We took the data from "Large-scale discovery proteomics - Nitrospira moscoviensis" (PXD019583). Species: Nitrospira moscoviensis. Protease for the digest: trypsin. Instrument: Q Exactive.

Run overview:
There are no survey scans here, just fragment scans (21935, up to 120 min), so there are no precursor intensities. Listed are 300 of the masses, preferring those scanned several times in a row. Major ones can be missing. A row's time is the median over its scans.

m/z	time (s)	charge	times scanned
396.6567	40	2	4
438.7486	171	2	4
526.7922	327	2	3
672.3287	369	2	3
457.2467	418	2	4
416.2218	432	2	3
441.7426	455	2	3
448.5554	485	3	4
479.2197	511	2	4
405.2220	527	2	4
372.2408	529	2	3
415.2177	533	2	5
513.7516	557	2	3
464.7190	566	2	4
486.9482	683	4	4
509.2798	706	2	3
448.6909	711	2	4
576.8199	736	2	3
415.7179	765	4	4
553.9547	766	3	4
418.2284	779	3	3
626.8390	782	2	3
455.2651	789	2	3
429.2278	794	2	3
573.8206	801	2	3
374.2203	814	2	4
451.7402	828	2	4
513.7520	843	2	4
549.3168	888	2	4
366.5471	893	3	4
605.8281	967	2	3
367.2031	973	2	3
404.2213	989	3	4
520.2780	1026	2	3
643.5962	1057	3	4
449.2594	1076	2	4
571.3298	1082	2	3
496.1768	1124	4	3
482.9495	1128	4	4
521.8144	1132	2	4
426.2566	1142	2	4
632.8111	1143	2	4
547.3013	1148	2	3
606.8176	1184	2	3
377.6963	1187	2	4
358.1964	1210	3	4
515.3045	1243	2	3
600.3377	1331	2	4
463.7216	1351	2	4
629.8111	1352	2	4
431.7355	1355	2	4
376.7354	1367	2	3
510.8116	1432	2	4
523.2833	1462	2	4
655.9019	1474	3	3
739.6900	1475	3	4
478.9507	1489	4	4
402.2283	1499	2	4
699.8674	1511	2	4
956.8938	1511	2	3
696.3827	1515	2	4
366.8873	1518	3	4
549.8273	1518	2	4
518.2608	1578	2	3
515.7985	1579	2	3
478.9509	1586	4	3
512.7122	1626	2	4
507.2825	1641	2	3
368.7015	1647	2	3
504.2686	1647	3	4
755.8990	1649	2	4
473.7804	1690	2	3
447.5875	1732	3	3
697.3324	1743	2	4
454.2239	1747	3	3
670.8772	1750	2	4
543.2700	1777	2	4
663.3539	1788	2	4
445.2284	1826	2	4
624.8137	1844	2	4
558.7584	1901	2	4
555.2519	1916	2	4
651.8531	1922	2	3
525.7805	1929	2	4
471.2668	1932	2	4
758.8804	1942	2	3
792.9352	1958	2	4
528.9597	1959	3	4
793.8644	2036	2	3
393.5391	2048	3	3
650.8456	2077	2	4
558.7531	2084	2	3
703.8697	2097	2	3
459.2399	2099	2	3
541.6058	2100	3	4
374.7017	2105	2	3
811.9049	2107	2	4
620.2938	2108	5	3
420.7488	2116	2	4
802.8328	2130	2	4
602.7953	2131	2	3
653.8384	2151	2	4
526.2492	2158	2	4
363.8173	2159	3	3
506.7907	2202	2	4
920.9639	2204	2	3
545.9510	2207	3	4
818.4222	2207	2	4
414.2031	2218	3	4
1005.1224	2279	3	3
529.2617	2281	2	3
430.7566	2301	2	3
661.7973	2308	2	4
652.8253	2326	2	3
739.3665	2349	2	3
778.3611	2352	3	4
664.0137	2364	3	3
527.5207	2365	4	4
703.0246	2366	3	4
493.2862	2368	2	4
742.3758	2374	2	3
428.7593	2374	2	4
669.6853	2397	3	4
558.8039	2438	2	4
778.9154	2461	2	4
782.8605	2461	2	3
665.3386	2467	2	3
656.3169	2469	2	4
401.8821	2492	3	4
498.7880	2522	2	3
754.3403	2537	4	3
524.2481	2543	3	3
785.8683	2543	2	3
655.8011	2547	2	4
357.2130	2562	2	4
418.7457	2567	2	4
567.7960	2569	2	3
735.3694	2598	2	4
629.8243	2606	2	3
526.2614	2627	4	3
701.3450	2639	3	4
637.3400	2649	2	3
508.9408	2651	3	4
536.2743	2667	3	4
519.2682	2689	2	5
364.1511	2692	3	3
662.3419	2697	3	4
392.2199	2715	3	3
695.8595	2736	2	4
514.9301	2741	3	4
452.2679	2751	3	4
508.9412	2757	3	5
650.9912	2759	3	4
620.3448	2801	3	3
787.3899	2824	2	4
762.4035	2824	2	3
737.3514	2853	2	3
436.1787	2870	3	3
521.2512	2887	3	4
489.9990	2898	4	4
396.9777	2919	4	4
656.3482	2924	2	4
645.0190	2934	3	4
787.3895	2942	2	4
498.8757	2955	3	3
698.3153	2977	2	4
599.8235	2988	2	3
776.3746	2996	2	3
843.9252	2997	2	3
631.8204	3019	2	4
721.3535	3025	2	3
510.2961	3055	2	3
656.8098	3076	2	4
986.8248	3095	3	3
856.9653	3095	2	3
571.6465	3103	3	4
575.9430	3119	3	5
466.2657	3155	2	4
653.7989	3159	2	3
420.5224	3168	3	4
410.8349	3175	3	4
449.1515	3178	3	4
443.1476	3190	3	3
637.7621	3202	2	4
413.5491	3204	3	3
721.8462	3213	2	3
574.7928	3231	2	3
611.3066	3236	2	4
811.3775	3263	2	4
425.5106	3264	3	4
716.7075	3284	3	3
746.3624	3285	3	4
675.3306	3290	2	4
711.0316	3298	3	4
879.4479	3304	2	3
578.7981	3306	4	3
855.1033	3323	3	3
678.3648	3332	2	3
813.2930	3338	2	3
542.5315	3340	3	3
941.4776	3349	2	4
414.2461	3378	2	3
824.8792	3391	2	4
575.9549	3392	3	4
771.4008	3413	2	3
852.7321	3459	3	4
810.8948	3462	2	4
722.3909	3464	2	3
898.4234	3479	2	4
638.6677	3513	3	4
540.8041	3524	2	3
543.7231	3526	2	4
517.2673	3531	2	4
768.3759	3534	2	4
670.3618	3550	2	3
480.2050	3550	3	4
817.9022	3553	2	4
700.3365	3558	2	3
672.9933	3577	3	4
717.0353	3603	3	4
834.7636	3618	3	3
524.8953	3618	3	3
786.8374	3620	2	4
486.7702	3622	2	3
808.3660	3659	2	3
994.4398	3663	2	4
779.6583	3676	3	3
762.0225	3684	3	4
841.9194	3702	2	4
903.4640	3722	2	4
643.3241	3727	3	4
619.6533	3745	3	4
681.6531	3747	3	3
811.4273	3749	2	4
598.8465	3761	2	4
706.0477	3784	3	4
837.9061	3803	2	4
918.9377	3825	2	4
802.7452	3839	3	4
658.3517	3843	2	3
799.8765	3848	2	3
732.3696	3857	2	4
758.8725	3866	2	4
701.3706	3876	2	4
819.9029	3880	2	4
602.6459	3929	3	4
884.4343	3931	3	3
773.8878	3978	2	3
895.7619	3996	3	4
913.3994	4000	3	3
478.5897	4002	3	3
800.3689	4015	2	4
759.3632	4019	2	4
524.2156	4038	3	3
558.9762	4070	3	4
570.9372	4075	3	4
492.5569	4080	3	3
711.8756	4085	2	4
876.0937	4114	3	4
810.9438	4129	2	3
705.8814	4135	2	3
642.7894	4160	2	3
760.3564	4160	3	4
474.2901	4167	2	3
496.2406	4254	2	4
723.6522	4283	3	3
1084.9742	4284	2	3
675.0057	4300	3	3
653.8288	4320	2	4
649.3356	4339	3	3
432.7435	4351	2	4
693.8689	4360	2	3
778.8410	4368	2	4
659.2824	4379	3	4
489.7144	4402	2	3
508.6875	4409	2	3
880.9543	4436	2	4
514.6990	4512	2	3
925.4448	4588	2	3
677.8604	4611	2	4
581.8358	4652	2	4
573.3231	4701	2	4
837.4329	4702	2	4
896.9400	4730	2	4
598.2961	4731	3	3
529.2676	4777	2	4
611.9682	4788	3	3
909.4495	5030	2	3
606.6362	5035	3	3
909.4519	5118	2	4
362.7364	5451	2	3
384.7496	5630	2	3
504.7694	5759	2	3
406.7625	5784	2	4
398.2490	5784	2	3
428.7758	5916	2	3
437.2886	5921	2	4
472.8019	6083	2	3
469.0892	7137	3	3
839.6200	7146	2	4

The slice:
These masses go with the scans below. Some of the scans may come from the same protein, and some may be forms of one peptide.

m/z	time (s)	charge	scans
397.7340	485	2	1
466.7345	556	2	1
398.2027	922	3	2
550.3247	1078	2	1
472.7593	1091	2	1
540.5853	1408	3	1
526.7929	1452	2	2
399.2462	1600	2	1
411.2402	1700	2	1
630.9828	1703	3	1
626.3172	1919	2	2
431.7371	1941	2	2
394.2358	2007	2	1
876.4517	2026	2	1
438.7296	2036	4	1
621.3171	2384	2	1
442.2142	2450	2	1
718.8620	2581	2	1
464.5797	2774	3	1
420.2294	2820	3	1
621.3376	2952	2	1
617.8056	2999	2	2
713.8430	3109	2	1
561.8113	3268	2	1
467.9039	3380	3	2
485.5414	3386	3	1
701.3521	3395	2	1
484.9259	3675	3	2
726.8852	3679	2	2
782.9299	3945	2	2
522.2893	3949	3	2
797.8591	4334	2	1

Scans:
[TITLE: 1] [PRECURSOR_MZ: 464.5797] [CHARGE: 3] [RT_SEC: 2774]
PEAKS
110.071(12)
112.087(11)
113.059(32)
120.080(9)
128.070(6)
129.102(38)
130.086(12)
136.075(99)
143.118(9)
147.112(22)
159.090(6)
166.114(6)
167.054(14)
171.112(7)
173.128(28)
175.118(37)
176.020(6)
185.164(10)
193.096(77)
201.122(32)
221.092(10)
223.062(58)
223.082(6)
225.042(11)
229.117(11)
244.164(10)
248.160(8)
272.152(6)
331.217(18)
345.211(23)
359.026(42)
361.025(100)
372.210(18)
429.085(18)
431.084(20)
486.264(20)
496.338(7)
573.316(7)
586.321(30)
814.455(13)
Proposed sequence: GYSIVESLPDRR, firm, 99%
Interpreted peaks:
175.118 → y1+
331.217 → y2+
166.114 → y2++
272.152 → y4++
372.210 → y6++
486.264 → y8++
586.321 → y10++
221.092 → b2+
193.096 → a2+
112.087 → immonium R-NH3
136.075 → immonium Y

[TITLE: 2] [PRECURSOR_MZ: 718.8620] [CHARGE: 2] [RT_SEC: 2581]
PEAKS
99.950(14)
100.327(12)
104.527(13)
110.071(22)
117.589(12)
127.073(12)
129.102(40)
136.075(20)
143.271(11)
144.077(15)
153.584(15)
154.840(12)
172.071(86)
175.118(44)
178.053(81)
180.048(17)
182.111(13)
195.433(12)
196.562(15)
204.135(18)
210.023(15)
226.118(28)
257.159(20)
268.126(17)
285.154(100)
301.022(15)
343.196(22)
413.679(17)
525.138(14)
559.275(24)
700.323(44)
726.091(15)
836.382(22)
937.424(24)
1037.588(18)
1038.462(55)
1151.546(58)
Proposed sequence: NGIITTYNPSAER via the M+1 peak, firm, 99%
Interpreted peaks:
175.118 → y1+
559.275 → y5+
836.382 → y7+
937.424 → y8+
1038.462 → y9+
1151.546 → y10+
172.071 → b2+
285.154 → b3+
268.126 → b3-NH3+
144.077 → a2+
257.159 → a3+
136.075 → immonium Y

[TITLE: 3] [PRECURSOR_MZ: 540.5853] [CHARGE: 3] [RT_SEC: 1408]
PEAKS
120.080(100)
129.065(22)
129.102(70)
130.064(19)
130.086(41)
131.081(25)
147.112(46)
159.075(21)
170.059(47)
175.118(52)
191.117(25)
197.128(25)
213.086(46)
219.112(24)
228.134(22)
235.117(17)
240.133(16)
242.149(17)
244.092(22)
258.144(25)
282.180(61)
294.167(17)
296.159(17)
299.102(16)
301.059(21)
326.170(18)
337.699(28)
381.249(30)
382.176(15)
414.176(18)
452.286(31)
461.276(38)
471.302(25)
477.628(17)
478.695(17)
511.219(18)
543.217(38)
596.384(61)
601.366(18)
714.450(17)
Proposed sequence: HRPSM[+15.9949]SDEELFQK, good, 90%
Interpreted peaks:
147.112 → y1+
294.167 → b2+
414.176 → b7++
478.695 → b8++
543.217 → b9++
129.102 → y1-H2O+
130.086 → y1-NH3+
258.144 → y2-NH3+
120.080 → immonium F

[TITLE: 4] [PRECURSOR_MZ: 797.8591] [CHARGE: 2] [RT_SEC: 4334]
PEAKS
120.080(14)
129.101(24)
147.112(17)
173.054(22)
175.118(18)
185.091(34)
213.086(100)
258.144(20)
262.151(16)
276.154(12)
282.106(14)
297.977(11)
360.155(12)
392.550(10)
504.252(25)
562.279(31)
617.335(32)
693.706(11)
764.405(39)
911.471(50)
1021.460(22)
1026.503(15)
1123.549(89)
Proposed sequence: DGSPDPDFFLNQSR, firm, 99%
Interpreted peaks:
175.118 → y1+
262.151 → y2+
504.252 → y4+
617.335 → y5+
764.405 → y6+
911.471 → y7+
1026.503 → y8+
1123.549 → y9+
562.279 → y9++
173.054 → b2+
185.091 → int(SP)
213.086 → int(PD)
360.155 → int(PDF)
120.080 → immonium F

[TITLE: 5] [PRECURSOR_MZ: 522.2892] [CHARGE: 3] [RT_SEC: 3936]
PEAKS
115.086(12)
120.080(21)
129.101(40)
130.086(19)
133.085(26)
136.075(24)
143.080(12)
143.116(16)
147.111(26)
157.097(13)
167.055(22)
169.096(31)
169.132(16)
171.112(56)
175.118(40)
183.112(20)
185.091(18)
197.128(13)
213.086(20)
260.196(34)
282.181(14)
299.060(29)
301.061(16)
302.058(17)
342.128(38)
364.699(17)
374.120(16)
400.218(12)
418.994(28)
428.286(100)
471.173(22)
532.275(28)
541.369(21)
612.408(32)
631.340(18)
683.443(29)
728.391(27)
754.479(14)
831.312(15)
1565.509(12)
Proposed sequence: VAVPDEEAAAALPAIK, firm, 99%
Interpreted peaks:
147.111 → y1+
260.196 → y2+
428.286 → y4+
541.369 → y5+
612.408 → y6+
683.443 → y7+
754.479 → y8+
171.112 → b2+
129.101 → y1-H2O+
130.086 → y1-NH3+
143.116 → a2+
282.181 → int(ALP)
342.128 → int(PDE)
374.120 → int(DEE)
471.173 → int(PDEE)

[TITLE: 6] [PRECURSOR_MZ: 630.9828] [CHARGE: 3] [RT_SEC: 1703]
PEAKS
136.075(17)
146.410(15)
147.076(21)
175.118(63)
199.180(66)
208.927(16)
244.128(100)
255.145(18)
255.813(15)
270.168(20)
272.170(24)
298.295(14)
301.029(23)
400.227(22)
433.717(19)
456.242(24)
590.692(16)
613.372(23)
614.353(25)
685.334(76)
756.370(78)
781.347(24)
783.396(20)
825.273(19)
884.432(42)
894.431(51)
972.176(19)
Proposed sequence: IITDHEGQIQAGNNQPR, good, 90%
Interpreted peaks:
175.118 → y1+
272.170 → y2+
400.227 → y3+
685.334 → y6+
756.370 → y7+
884.432 → y8+
894.431 → b8+
255.145 → y2-NH3+
199.180 → a2+

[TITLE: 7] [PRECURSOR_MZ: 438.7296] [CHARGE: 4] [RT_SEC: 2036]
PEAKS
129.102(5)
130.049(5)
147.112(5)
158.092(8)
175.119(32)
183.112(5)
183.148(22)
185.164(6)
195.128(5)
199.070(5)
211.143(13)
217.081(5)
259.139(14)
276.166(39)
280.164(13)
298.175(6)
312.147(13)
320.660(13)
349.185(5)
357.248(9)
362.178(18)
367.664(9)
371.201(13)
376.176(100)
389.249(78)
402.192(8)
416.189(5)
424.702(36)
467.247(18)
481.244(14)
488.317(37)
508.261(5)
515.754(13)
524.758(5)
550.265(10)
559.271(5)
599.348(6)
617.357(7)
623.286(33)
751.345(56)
Proposed sequence: RVDHDQPLSSEVLTR, firm, 99%
Interpreted peaks:
175.119 → y1+
276.166 → y2+
389.249 → y3+
195.128 → y3++
488.317 → y4+
617.357 → y5+
371.201 → b3+
508.261 → b4+
623.286 → b5+
312.147 → b5++
751.345 → b6+
376.176 → b6++
424.702 → b7++
481.244 → b8++
524.758 → b9++
158.092 → y1-NH3+
259.139 → y2-NH3+
599.348 → y5-H2O+
367.664 → b6-NH3++
416.189 → b7-NH3++
515.754 → b9-H2O++
559.271 → b10-H2O++
183.148 → int(PL-CO)
199.070 → int(SE-H2O)
211.143 → int(PL)
217.081 → int(SE)
280.164 → int(PLS-H2O)
298.175 → int(PLS)

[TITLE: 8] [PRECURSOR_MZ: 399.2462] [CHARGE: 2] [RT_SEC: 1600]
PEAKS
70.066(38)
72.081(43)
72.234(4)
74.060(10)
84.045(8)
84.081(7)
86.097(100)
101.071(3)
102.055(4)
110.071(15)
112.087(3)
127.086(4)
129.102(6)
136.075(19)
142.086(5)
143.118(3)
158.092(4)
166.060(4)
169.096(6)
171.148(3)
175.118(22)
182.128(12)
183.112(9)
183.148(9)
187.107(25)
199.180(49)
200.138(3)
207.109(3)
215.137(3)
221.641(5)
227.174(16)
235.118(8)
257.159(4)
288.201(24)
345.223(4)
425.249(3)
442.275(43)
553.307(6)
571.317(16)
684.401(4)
Proposed sequence: LLEPAVR, firm, 99%
Interpreted peaks:
175.118 → y1+
345.223 → y3+
442.275 → y4+
221.641 → y4++
571.317 → y5+
684.401 → y6+
227.174 → b2+
158.092 → y1-NH3+
257.159 → y2-NH3+
425.249 → y4-NH3+
553.307 → y5-H2O+
199.180 → a2+
169.096 → int(PA)
70.066 → immonium P
72.081 → immonium V
84.045 → immonium E-H2O
86.097 → immonium L/I
102.055 → immonium E
112.087 → immonium R-NH3

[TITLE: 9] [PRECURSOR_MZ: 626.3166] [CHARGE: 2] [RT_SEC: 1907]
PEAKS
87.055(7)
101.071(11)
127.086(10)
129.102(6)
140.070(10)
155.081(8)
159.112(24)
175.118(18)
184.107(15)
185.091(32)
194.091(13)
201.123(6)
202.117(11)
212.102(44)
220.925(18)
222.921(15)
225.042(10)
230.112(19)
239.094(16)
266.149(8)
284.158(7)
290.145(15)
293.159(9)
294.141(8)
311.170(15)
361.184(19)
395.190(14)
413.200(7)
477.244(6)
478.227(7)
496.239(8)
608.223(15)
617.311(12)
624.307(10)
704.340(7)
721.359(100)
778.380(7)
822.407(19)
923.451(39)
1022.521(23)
Proposed sequence: QTVTTPGGTSFR, firm, 99%
Interpreted peaks:
175.118 → y1+
624.307 → y6+
721.359 → y7+
361.184 → y7++
822.407 → y8+
923.451 → y9+
1022.521 → y10+
230.112 → b2+
212.102 → b2-H2O+
311.170 → b3-H2O+
413.200 → b4-NH3+
101.071 → a1+
202.117 → a2+
617.311 → precursor-H2O++
127.086 → int(PG-CO)
155.081 → int(PG)
201.123 → int(TV)

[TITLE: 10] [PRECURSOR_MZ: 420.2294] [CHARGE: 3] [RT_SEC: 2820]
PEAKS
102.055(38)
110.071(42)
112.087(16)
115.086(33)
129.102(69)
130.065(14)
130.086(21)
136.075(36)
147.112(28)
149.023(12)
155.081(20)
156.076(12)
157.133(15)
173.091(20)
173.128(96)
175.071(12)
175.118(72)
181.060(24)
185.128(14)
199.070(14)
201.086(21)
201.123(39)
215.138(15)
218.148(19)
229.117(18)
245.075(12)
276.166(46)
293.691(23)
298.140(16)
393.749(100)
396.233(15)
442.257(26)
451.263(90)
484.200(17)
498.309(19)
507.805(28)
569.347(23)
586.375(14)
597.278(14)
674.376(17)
Proposed sequence: EDLDSLAAIRR, firm, 99%
Interpreted peaks:
175.118 → y1+
586.375 → y5+
293.691 → y5++
393.749 → y7++
451.263 → y8++
507.805 → y9++
245.075 → b2+
498.309 → y4-NH3+
569.347 → y5-NH3+
442.257 → y8-H2O++
102.055 → a1+
112.087 → immonium R-NH3

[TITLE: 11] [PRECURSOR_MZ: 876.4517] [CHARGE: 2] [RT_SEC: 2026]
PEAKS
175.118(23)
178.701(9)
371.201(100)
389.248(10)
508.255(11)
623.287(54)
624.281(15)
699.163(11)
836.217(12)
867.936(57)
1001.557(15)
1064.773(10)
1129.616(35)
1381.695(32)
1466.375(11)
The same neutral mass as scan 7, at another charge and at about the same time. Recurring here: scan 7's b3+, b4+, b5+, y1+ and y3+.
Proposed sequence: RVDHDQPLSSEVLTR, good, 90%
Interpreted peaks:
175.118 → y1+
389.248 → y3+
1001.557 → y9+
1129.616 → y10+
1381.695 → y12+
371.201 → b3+
508.255 → b4+
623.287 → b5+
624.281 → b11-NH3++
867.936 → precursor-NH3++

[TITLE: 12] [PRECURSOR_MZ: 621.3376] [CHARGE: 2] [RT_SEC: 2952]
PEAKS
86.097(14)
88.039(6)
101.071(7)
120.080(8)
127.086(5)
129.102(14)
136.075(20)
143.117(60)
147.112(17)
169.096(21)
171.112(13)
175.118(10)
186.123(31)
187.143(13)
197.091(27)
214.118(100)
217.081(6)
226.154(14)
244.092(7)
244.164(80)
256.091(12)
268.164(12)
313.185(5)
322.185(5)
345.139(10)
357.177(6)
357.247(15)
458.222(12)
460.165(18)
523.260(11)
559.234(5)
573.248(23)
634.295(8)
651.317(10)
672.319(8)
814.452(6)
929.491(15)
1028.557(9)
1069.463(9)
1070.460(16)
Proposed sequence: VNVDTDQIIPK, firm, 99%
Interpreted peaks:
147.112 → y1+
244.164 → y2+
357.247 → y3+
929.491 → y8+
1028.557 → y9+
214.118 → b2+
313.185 → b3+
129.102 → y1-H2O+
226.154 → y2-H2O+
197.091 → b2-NH3+
186.123 → a2+
217.081 → int(DT)
244.092 → int(DQ)
345.139 → int(TDQ)
357.177 → int(DQI)
458.222 → int(TDQI)
460.165 → int(DTDQ)
86.097 → immonium L/I
88.039 → immonium D
101.071 → immonium Q

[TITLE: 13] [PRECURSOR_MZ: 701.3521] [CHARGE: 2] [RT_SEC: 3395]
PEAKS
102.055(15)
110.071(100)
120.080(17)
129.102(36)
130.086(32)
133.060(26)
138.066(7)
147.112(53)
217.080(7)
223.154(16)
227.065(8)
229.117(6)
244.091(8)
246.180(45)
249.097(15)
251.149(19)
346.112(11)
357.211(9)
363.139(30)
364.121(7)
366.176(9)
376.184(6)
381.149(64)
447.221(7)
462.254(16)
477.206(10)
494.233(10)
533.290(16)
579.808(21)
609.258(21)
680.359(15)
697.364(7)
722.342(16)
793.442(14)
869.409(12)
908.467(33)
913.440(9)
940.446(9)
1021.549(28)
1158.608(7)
Proposed sequence: DQHLDLFASEVK, firm, 99%
Interpreted peaks:
147.112 → y1+
246.180 → y2+
462.254 → y4+
533.290 → y5+
680.359 → y6+
793.442 → y7+
908.467 → y8+
1021.549 → y9+
1158.608 → y10+
579.808 → y10++
244.091 → b2+
381.149 → b3+
494.233 → b4+
609.258 → b5+
722.342 → b6+
869.409 → b7+
940.446 → b8+
129.102 → y1-H2O+
130.086 → y1-NH3+
357.211 → y3-H2O+
227.065 → b2-NH3+
363.139 → b3-H2O+
364.121 → b3-NH3+
477.206 → b4-NH3+
217.080 → int(SE)
223.154 → int(HL-CO)
229.117 → int(LD)
251.149 → int(HL)
366.176 → int(HLD)
376.184 → int(DLF)
447.221 → int(DLFA)
102.055 → immonium E
110.071 → immonium H
120.080 → immonium F

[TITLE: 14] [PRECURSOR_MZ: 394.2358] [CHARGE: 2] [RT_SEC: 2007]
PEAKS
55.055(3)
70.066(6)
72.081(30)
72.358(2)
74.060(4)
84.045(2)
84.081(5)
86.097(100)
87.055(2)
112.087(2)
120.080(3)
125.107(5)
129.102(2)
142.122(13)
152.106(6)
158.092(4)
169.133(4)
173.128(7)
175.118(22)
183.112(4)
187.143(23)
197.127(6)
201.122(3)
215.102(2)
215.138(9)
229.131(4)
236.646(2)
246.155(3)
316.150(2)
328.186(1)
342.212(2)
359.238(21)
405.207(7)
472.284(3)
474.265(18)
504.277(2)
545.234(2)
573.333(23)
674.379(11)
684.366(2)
Proposed sequence: LTVDLAR, firm, 99%
Interpreted peaks:
175.118 → y1+
246.155 → y2+
359.238 → y3+
474.265 → y4+
573.333 → y5+
674.379 → y6+
215.138 → b2+
158.092 → y1-NH3+
229.131 → y2-NH3+
342.212 → y3-NH3+
197.127 → b2-H2O+
187.143 → a2+
173.128 → int(TV-CO)
183.112 → int(TV-H2O)
201.122 → int(TV)
215.102 → int(VD)
316.150 → int(TVD)
328.186 → int(VDL)
72.081 → immonium V
74.060 → immonium T
86.097 → immonium L/I
112.087 → immonium R-NH3

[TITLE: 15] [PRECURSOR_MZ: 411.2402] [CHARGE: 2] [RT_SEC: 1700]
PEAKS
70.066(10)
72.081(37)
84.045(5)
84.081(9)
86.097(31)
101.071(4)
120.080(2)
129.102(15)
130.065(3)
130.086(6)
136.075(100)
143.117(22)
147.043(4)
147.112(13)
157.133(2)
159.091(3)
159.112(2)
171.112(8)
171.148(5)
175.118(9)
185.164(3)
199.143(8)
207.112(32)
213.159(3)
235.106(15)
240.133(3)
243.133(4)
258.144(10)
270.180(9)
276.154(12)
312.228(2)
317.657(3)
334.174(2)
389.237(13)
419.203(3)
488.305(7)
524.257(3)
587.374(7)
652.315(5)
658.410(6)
Proposed sequence: YAVVIEK, firm, 99%
Interpreted peaks:
147.112 → y1+
276.154 → y2+
389.237 → y3+
488.305 → y4+
587.374 → y5+
658.410 → y6+
235.106 → b2+
334.174 → b3+
129.102 → y1-H2O+
130.086 → y1-NH3+
258.144 → y2-H2O+
207.112 → a2+
143.117 → int(AV-CO)
171.112 → int(AV)
171.148 → int(VV-CO)
185.164 → int(VI-CO)
199.143 → int(VV)
213.159 → int(VI)
243.133 → int(IE)
270.180 → int(AVV)
312.228 → int(VVI)
72.081 → immonium V
84.045 → immonium E-H2O
84.081 → immonium K-NH3
86.097 → immonium L/I
136.075 → immonium Y

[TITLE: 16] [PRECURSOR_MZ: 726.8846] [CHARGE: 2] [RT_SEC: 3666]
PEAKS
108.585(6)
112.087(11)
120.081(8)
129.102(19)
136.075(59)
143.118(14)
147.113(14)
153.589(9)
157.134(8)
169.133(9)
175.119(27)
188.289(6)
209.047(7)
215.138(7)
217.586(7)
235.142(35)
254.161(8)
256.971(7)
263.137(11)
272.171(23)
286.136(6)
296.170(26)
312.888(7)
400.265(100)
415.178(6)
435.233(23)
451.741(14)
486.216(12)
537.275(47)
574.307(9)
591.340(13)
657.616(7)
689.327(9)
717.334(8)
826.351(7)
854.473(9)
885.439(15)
Proposed sequence: DGLEALEPLDPRK, firm, 99%
Interpreted peaks:
147.113 → y1+
400.265 → y3+
854.473 → y7+
286.136 → b3+
415.178 → b4+
486.216 → b5+
129.102 → y1-H2O+
112.087 → immonium R-NH3

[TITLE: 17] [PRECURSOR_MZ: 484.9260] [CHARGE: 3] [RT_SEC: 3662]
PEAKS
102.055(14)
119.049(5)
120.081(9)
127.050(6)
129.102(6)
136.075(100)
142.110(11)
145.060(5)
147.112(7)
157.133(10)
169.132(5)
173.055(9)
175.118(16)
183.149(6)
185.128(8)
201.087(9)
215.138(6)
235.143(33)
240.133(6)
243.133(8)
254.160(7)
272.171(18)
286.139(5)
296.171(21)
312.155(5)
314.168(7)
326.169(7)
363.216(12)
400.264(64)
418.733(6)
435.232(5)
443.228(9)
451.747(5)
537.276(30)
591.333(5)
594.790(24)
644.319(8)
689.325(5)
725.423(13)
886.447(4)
The same neutral mass as scan 16, at another charge and at about the same time. Shared peaks include scan 16's b3+, y1+ and y3+.
Proposed sequence: DGLEALEPLDPRK, good, 90%
Interpreted peaks:
147.112 → y1+
400.264 → y3+
725.423 → y6+
363.216 → y6++
173.055 → b2+
286.139 → b3+
129.102 → y1-H2O+
418.733 → y7-H2O++
145.060 → a2+
314.168 → int(LEA)
326.169 → int(PLD)
102.055 → immonium E

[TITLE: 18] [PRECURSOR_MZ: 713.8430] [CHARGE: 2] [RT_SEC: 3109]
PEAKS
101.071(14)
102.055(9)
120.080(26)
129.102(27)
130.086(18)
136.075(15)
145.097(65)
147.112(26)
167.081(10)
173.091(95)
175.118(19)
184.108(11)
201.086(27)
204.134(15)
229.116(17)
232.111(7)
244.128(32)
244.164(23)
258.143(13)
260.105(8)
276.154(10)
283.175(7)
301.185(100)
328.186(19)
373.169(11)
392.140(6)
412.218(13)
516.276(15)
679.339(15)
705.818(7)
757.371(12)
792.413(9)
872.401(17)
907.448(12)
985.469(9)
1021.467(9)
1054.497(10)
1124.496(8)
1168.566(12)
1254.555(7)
Proposed sequence: TAAEFDLYSQPGK, firm, 99%
Interpreted peaks:
147.112 → y1+
204.134 → y2+
301.185 → y3+
516.276 → y5+
679.339 → y6+
907.448 → y8+
173.091 → b2+
244.128 → b3+
373.169 → b4+
129.102 → y1-H2O+
130.086 → y1-NH3+
283.175 → y3-H2O+
412.218 → y4-NH3+
145.097 → a2+
201.086 → int(AE)
229.116 → int(DL)
101.071 → immonium Q
102.055 → immonium E
120.080 → immonium F
136.075 → immonium Y

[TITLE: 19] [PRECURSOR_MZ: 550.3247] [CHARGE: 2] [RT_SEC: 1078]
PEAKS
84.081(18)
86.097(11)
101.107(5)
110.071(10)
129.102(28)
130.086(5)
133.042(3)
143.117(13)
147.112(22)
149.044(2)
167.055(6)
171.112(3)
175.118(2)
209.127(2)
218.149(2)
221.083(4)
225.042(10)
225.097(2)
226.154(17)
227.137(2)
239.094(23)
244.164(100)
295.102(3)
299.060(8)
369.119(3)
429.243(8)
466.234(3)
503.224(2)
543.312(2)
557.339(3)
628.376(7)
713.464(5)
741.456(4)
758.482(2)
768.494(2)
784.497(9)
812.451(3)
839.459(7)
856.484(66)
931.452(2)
Proposed sequence: RVTTVAIDPK, firm, 99%
Interpreted peaks:
147.112 → y1+
244.164 → y2+
543.312 → y5+
557.339 → b5+
628.376 → b6+
741.456 → b7+
856.484 → b8+
129.102 → y1-H2O+
130.086 → y1-NH3+
226.154 → y2-H2O+
227.137 → y2-NH3+
839.459 → b8-NH3+
713.464 → a7+
143.117 → int(VA-CO)
171.112 → int(VA)
84.081 → immonium K-NH3
86.097 → immonium L/I
101.107 → immonium K

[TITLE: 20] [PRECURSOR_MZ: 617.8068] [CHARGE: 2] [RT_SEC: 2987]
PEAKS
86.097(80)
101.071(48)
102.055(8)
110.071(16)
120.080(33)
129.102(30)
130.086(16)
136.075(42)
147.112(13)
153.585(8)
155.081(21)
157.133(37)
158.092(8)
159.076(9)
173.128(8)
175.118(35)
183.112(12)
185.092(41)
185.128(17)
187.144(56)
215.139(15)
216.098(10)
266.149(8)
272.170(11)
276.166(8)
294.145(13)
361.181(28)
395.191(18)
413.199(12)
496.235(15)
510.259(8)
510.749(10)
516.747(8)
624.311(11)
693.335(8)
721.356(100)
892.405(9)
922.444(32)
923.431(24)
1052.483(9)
Relative to scan 9, the neutral mass is about 17.02 Da lighter. The peaks in common include scan 9's y1+, y6+, y7+, y7++ and y9+.
Proposed sequence: [-17.0265]-QTVTTPGGTSFR, good, 90%
Interpreted peaks:
175.118 → y1+
510.259 → y4+
624.311 → y6+
721.356 → y7+
361.181 → y7++
923.431 → y9+
413.199 → b4+
158.092 → y1-NH3+
294.145 → b3-H2O+
395.191 → b4-H2O+
496.235 → b5-H2O+
185.092 → a2+
216.098 → int(GGT)
101.071 → immonium Q
120.080 → immonium F

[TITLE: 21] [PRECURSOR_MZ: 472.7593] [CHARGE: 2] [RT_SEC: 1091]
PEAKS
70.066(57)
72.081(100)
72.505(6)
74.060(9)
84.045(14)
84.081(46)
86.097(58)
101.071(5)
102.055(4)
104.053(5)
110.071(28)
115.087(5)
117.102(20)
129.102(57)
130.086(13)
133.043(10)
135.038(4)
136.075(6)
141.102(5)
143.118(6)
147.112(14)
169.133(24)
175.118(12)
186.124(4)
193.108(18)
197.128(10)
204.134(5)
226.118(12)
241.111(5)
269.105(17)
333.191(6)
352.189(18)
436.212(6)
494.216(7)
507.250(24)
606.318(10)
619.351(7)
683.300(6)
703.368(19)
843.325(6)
Proposed sequence: AGIPVASSSR, firm, 99%
Interpreted peaks:
175.118 → y1+
436.212 → y4+
507.250 → y5+
606.318 → y6+
703.368 → y7+
352.189 → y7++
101.071 → a2+
169.133 → int(PV-CO)
197.128 → int(PV)
70.066 → immonium P
72.081 → immonium V
86.097 → immonium L/I

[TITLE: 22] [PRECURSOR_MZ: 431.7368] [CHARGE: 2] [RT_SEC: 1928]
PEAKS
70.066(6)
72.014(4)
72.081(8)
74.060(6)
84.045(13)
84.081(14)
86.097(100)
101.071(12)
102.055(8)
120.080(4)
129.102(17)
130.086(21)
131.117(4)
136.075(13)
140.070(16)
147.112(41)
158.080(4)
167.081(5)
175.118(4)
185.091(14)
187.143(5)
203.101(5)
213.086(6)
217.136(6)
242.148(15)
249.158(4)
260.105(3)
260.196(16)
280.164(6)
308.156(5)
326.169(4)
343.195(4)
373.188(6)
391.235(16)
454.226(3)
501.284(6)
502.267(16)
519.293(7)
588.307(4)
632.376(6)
Proposed sequence: ETLQMLK, fair, 65% or ETLQMIK, speculative, 30%
Interpreted peaks, taking the likeliest candidate:
147.112 → y1+
260.196 → y2+
391.235 → y3+
519.293 → y4+
632.376 → y5+
129.102 → y1-H2O+
130.086 → y1-NH3+
501.284 → y4-H2O+
502.267 → y4-NH3+
213.086 → b2-H2O+
326.169 → b3-H2O+
454.226 → b4-H2O+
102.055 → a1+
203.101 → a2+
242.148 → int(LQ)
260.105 → int(QM)
343.195 → int(TLQ)
373.188 → int(LQM)
74.060 → immonium T
84.045 → immonium E-H2O
84.081 → immonium K-NH3
86.097 → immonium L/I
101.071 → immonium Q

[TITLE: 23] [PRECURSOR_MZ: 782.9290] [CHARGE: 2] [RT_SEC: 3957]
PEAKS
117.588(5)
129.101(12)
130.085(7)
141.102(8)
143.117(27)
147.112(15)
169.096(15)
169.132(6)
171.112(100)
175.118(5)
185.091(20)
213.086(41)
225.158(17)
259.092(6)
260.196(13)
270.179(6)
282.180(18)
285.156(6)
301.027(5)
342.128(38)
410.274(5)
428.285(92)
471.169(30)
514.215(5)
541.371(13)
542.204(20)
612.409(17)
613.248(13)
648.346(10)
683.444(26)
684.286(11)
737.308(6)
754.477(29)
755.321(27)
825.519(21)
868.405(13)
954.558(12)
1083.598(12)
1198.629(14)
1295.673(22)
The same neutral mass as scan 5, in a different charge state and at about the same time. Shared peaks include scan 5's b2+, y1+, y2+, y4+, y5+, y6+, y7+ and y8+.
Proposed sequence: VAVPDEEAAAALPAIK, firm, 99%
Interpreted peaks:
147.112 → y1+
260.196 → y2+
428.285 → y4+
541.371 → y5+
612.409 → y6+
683.444 → y7+
754.477 → y8+
825.519 → y9+
954.558 → y10+
1083.598 → y11+
1198.629 → y12+
1295.673 → y13+
648.346 → y13++
171.112 → b2+
270.179 → b3+
129.101 → y1-H2O+
130.085 → y1-NH3+
410.274 → y4-H2O+
143.117 → a2+
141.102 → int(PA-CO)
169.096 → int(PA)
185.091 → int(PD-CO)
213.086 → int(PD)
259.092 → int(EE)
282.180 → int(ALP)
285.156 → int(AAAA)
342.128 → int(PDE)
471.169 → int(PDEE)
542.204 → int(PDEEA)
613.248 → int(PDEEAA)

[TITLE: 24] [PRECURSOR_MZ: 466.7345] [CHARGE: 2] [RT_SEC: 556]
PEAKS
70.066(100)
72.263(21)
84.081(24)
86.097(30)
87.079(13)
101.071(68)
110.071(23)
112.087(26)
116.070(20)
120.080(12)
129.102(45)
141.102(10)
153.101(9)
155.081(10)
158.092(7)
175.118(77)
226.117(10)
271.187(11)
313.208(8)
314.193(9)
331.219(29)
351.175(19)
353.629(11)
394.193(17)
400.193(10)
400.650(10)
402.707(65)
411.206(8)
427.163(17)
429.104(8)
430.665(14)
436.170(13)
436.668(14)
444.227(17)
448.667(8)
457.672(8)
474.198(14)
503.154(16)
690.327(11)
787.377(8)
Proposed sequence: none found

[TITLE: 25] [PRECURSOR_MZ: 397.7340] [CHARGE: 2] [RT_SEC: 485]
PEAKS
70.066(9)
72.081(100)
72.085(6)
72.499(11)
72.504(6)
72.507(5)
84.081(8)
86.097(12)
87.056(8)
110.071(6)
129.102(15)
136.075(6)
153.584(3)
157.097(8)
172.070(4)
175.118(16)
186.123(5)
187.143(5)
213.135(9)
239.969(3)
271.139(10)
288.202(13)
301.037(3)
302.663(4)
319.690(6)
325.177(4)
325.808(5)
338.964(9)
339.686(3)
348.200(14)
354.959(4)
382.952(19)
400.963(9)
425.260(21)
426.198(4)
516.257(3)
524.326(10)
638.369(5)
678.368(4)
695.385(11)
Proposed sequence: VGNVHIR, firm, 99%
Interpreted peaks:
175.118 → y1+
288.202 → y2+
425.260 → y3+
524.326 → y4+
638.369 → y5+
319.690 → y5++
695.385 → y6+
348.200 → y6++
157.097 → b2+
271.139 → b3+
678.368 → y6-NH3+
339.686 → y6-NH3++
129.102 → a2+
172.070 → int(GN)
72.081 → immonium V
86.097 → immonium L/I
87.056 → immonium N
110.071 → immonium H

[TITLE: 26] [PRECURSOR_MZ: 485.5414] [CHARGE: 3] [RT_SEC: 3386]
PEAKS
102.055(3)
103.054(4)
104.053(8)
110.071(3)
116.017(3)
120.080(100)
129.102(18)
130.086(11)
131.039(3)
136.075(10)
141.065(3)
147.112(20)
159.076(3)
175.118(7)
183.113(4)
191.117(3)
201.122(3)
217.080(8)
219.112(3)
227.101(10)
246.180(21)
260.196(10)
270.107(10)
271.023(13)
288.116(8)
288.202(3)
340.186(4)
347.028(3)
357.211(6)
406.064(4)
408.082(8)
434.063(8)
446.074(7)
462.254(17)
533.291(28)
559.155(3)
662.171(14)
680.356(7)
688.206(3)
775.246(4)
Relative to scan 13, the neutral mass is about 52.91 Da heavier. The peaks in common include scan 13's y1+, y2+, y4+, y5+ and y6+. Moved by the same mass: scan 13's b3+ to 434.063, b5+ to 662.171.
Proposed sequence: DQHLDLFASEVK and an iron(III) ion in place of three protons (+52.911 Da), position not fixed by the fragments, good, 90%
Interpreted peaks:
147.112 → y1+
246.180 → y2+
462.254 → y4+
533.291 → y5+
680.356 → y6+
434.063 → b3+
662.171 → b5+
129.102 → y1-H2O+
130.086 → y1-NH3+
357.211 → y3-H2O+
406.064 → a3+
141.065 → int(AS-H2O)
159.076 → int(AS)
191.117 → int(FA-CO)
217.080 → int(SE)
219.112 → int(FA)
270.107 → int(ASE-H2O)
288.116 → int(ASE)
102.055 → immonium E
110.071 → immonium H
120.080 → immonium F

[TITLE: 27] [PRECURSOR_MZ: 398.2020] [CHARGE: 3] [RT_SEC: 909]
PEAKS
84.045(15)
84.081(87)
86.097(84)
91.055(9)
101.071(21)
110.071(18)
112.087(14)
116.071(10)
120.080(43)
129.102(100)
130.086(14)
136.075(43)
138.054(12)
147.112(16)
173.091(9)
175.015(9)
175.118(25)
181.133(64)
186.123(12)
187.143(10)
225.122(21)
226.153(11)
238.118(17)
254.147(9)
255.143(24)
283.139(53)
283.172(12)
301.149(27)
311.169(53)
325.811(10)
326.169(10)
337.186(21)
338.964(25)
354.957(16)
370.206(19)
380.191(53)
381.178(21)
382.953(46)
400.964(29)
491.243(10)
Proposed sequence: no peptide assigned

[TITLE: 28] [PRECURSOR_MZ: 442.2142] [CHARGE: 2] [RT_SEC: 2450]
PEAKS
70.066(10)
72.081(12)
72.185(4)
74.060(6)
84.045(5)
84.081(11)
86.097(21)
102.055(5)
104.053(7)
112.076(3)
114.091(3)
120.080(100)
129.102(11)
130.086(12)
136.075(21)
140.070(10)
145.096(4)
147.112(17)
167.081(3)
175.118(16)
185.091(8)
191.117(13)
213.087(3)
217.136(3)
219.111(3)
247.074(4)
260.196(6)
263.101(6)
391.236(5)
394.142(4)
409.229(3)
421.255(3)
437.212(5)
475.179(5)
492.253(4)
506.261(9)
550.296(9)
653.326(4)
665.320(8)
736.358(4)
Proposed sequence: ETFDMIK, good, 90%
Interpreted peaks:
147.112 → y1+
260.196 → y2+
391.236 → y3+
506.261 → y4+
653.326 → y5+
129.102 → y1-H2O+
130.086 → y1-NH3+
736.358 → y6-H2O+
213.087 → b2-H2O+
475.179 → b4-H2O+
102.055 → a1+
247.074 → int(DM)
263.101 → int(FD)
394.142 → int(FDM)
74.060 → immonium T
84.045 → immonium E-H2O
84.081 → immonium K-NH3
86.097 → immonium L/I
104.053 → immonium M
120.080 → immonium F

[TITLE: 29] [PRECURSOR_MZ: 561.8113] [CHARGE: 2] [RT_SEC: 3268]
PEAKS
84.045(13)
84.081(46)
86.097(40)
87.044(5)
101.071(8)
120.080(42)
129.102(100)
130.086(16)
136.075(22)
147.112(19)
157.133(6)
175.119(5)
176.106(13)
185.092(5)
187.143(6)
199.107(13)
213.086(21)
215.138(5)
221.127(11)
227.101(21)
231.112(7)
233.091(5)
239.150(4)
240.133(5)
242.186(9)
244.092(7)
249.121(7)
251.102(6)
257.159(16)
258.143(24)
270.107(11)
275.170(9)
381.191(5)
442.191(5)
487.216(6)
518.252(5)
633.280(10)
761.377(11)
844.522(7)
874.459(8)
Proposed sequence: YDGATILLTR, tentative, 60% or something unlisted, tentative, 40%
Interpreted peaks:
175.119 → y1+
844.522 → y8+
251.102 → a2+
86.097 → immonium L/I
136.075 → immonium Y

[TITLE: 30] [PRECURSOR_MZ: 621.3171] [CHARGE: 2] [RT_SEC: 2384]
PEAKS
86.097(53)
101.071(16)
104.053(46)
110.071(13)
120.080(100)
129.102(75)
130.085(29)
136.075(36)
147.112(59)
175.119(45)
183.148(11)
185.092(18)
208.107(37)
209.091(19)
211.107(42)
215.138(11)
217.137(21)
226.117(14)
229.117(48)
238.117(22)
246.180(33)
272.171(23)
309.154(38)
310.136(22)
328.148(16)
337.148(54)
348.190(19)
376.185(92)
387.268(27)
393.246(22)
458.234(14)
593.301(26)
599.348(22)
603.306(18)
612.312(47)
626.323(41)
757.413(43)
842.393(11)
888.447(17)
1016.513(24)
Proposed sequence: QPGAMGTPDIVR, firm, 99%
Interpreted peaks:
175.119 → y1+
387.268 → y3+
599.348 → y5+
757.413 → y7+
888.447 → y8+
1016.513 → y10+
226.117 → b2+
208.107 → b2-H2O+
209.091 → b2-NH3+
337.148 → b4-NH3+
101.071 → a1+
612.312 → precursor-H2O++
86.097 → immonium L/I
104.053 → immonium M

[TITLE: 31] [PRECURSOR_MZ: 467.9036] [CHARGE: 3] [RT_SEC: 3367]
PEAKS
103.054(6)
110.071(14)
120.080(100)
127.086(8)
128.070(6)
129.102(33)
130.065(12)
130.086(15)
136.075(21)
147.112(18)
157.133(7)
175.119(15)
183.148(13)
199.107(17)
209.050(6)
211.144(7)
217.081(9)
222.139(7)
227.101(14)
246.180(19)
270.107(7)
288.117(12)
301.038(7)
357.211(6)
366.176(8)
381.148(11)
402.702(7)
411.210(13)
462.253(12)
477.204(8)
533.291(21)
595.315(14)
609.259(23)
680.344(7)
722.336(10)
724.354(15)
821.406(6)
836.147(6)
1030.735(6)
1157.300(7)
Same neutral mass as scan 13, in a different charge state and at about the same time. The peaks in common include that scan's b3+, b5+, b6+, y1+, y2+, y4+ and y5+.
Proposed sequence: DQHLDLFASEVK, firm, 99%
Interpreted peaks:
147.112 → y1+
246.180 → y2+
462.253 → y4+
533.291 → y5+
381.148 → b3+
609.259 → b5+
722.336 → b6+
129.102 → y1-H2O+
130.086 → y1-NH3+
357.211 → y3-H2O+
477.204 → b4-NH3+
217.081 → int(SE)
270.107 → int(ASE-H2O)
288.117 → int(ASE)
366.176 → int(HLD)
110.071 → immonium H
120.080 → immonium F

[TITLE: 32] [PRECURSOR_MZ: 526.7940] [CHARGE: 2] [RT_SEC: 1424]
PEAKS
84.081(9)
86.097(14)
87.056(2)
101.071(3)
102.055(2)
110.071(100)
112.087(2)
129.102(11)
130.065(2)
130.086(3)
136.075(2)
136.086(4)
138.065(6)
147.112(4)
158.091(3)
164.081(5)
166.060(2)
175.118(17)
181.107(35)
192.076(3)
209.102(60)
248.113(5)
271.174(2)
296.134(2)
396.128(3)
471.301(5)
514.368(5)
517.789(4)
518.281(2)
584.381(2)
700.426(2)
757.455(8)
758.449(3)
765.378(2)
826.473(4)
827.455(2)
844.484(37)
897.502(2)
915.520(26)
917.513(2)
Proposed sequence: HASGGELLLR, firm, 99%
Interpreted peaks:
175.118 → y1+
514.368 → y4+
700.426 → y6+
757.455 → y7+
844.484 → y8+
915.520 → y9+
209.102 → b2+
296.134 → b3+
765.378 → b8+
158.091 → y1-NH3+
271.174 → y2-NH3+
826.473 → y8-H2O+
827.455 → y8-NH3+
897.502 → y9-H2O+
181.107 → a2+
517.789 → precursor-H2O++
518.281 → precursor-NH3++
86.097 → immonium L/I
102.055 → immonium E
110.071 → immonium H
112.087 → immonium R-NH3

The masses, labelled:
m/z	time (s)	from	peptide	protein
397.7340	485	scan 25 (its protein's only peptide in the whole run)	VGNVHIR	Uncharacterized protein (A0A0K2GFZ0) (rests on one peptide)
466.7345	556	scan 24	not assigned	-
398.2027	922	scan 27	not assigned	-
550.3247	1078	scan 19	RVTTVAIDPK	BNR repeat protein (A0A0K2G7F3)
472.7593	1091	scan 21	AGIPVASSSR	histidine kinase (A0A0K2G9B4)
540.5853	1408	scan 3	HRPSM[+15.9949]SDEELFQK	Putative Deoxyhypusine synthase (A0A0K2GII3)
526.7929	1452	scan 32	HASGGELLLR	Putative anti-sigma regulatory factor, serine/threonine protein kinase (A0A0K2GDR4)
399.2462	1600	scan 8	LLEPAVR	trxC
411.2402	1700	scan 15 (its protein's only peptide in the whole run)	YAVVIEK	HicB-like antitoxin of toxin-antitoxin system domain-containing protein (A0A0K2GIF7) (rests on one peptide)
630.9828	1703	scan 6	IITDHEGQIQAGNNQPR	histidine kinase (A0A0K2G9B4)
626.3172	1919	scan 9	QTVTTPGGTSFR	leuD
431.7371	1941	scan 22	ETLQMLK (I or L uncertain)	Lipoprotein (A0A0K2GHS3)
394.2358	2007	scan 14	LTVDLAR	leuD
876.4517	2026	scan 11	RVDHDQPLSSEVLTR	Putative Deoxyhypusine synthase (A0A0K2GII3)
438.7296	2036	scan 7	RVDHDQPLSSEVLTR	Putative Deoxyhypusine synthase (A0A0K2GII3)
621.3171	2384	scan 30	QPGAMGTPDIVR	trxC
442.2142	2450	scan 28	ETFDMIK	Uncharacterized protein (A0A0K2G8V4)
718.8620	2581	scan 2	NGIITTYNPSAER via the M+1 peak	histidine kinase (A0A0K2G9B4)
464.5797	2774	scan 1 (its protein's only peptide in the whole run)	GYSIVESLPDRR	xseA (rests on one peptide)
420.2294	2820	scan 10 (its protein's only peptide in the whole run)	EDLDSLAAIRR	Dipeptide epimerase (A0A0K2G907) (rests on one peptide)
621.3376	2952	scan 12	VNVDTDQIIPK	leuD
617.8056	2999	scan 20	[-17.0265]-QTVTTPGGTSFR	leuD
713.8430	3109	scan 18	TAAEFDLYSQPGK	Putative anti-sigma regulatory factor, serine/threonine protein kinase (A0A0K2GDR4)
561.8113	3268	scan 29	YDGATILLTR (uncertain)	leuD, if the peptide is right
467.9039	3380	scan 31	DQHLDLFASEVK	Lipoprotein (A0A0K2GHS3)
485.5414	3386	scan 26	DQHLDLFASEVK, carrying an iron(III) ion in place of three protons (+52.911 Da) at an undetermined site	Lipoprotein (A0A0K2GHS3)
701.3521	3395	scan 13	DQHLDLFASEVK	Lipoprotein (A0A0K2GHS3)
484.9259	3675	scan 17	DGLEALEPLDPRK	Putative Deoxyhypusine synthase (A0A0K2GII3)
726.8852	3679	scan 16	DGLEALEPLDPRK	Putative Deoxyhypusine synthase (A0A0K2GII3)
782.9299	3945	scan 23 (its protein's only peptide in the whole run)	VAVPDEEAAAALPAIK	ispG (rests on one peptide)
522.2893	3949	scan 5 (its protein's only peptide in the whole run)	VAVPDEEAAAALPAIK	ispG (rests on one peptide)
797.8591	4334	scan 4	DGSPDPDFFLNQSR	leuD

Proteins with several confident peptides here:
- Scans 2, 6 and 21: 3 peptides of histidine kinase (NITMOv2_1112, A0A0K2G9B4). These scans cover residues 278-287, 449-461 and 743-759 of its 769 residues.
- Scans 3, 7, 11, 16 and 17: 3 peptides of Putative Deoxyhypusine synthase (NITMOv2_4302, A0A0K2GII3). These scans cover residues 12-24, 114-126 and 154-168 of its 368 residues.
- Scans 4, 9, 12, 14 and 20: 4 peptides of 3-isopropylmalate dehydratase small subunit (leuD, A0A0K2GJQ3). These scans cover residues 17-27, 51-64 and 140-158 of its 205 residues. Scan 29 may belong here too.
- Scans 8 and 30: 2 peptides of Thioredoxin (trxC, A0A0K2GHB9). These scans cover residues 85-91 and 127-138 of its 144 residues.
- Scans 13, 22, 26 and 31: 2 peptides of Lipoprotein (NITMOv2_4118, A0A0K2GHS3). These scans cover residues 123-134 and 138-144 of its 144 residues.
- Scans 18 and 32: 2 peptides of Putative anti-sigma regulatory factor, serine/threonine protein kinase (NITMOv2_2684, A0A0K2GDR4). These scans cover residues 52-61 and 109-121 of its 334 residues.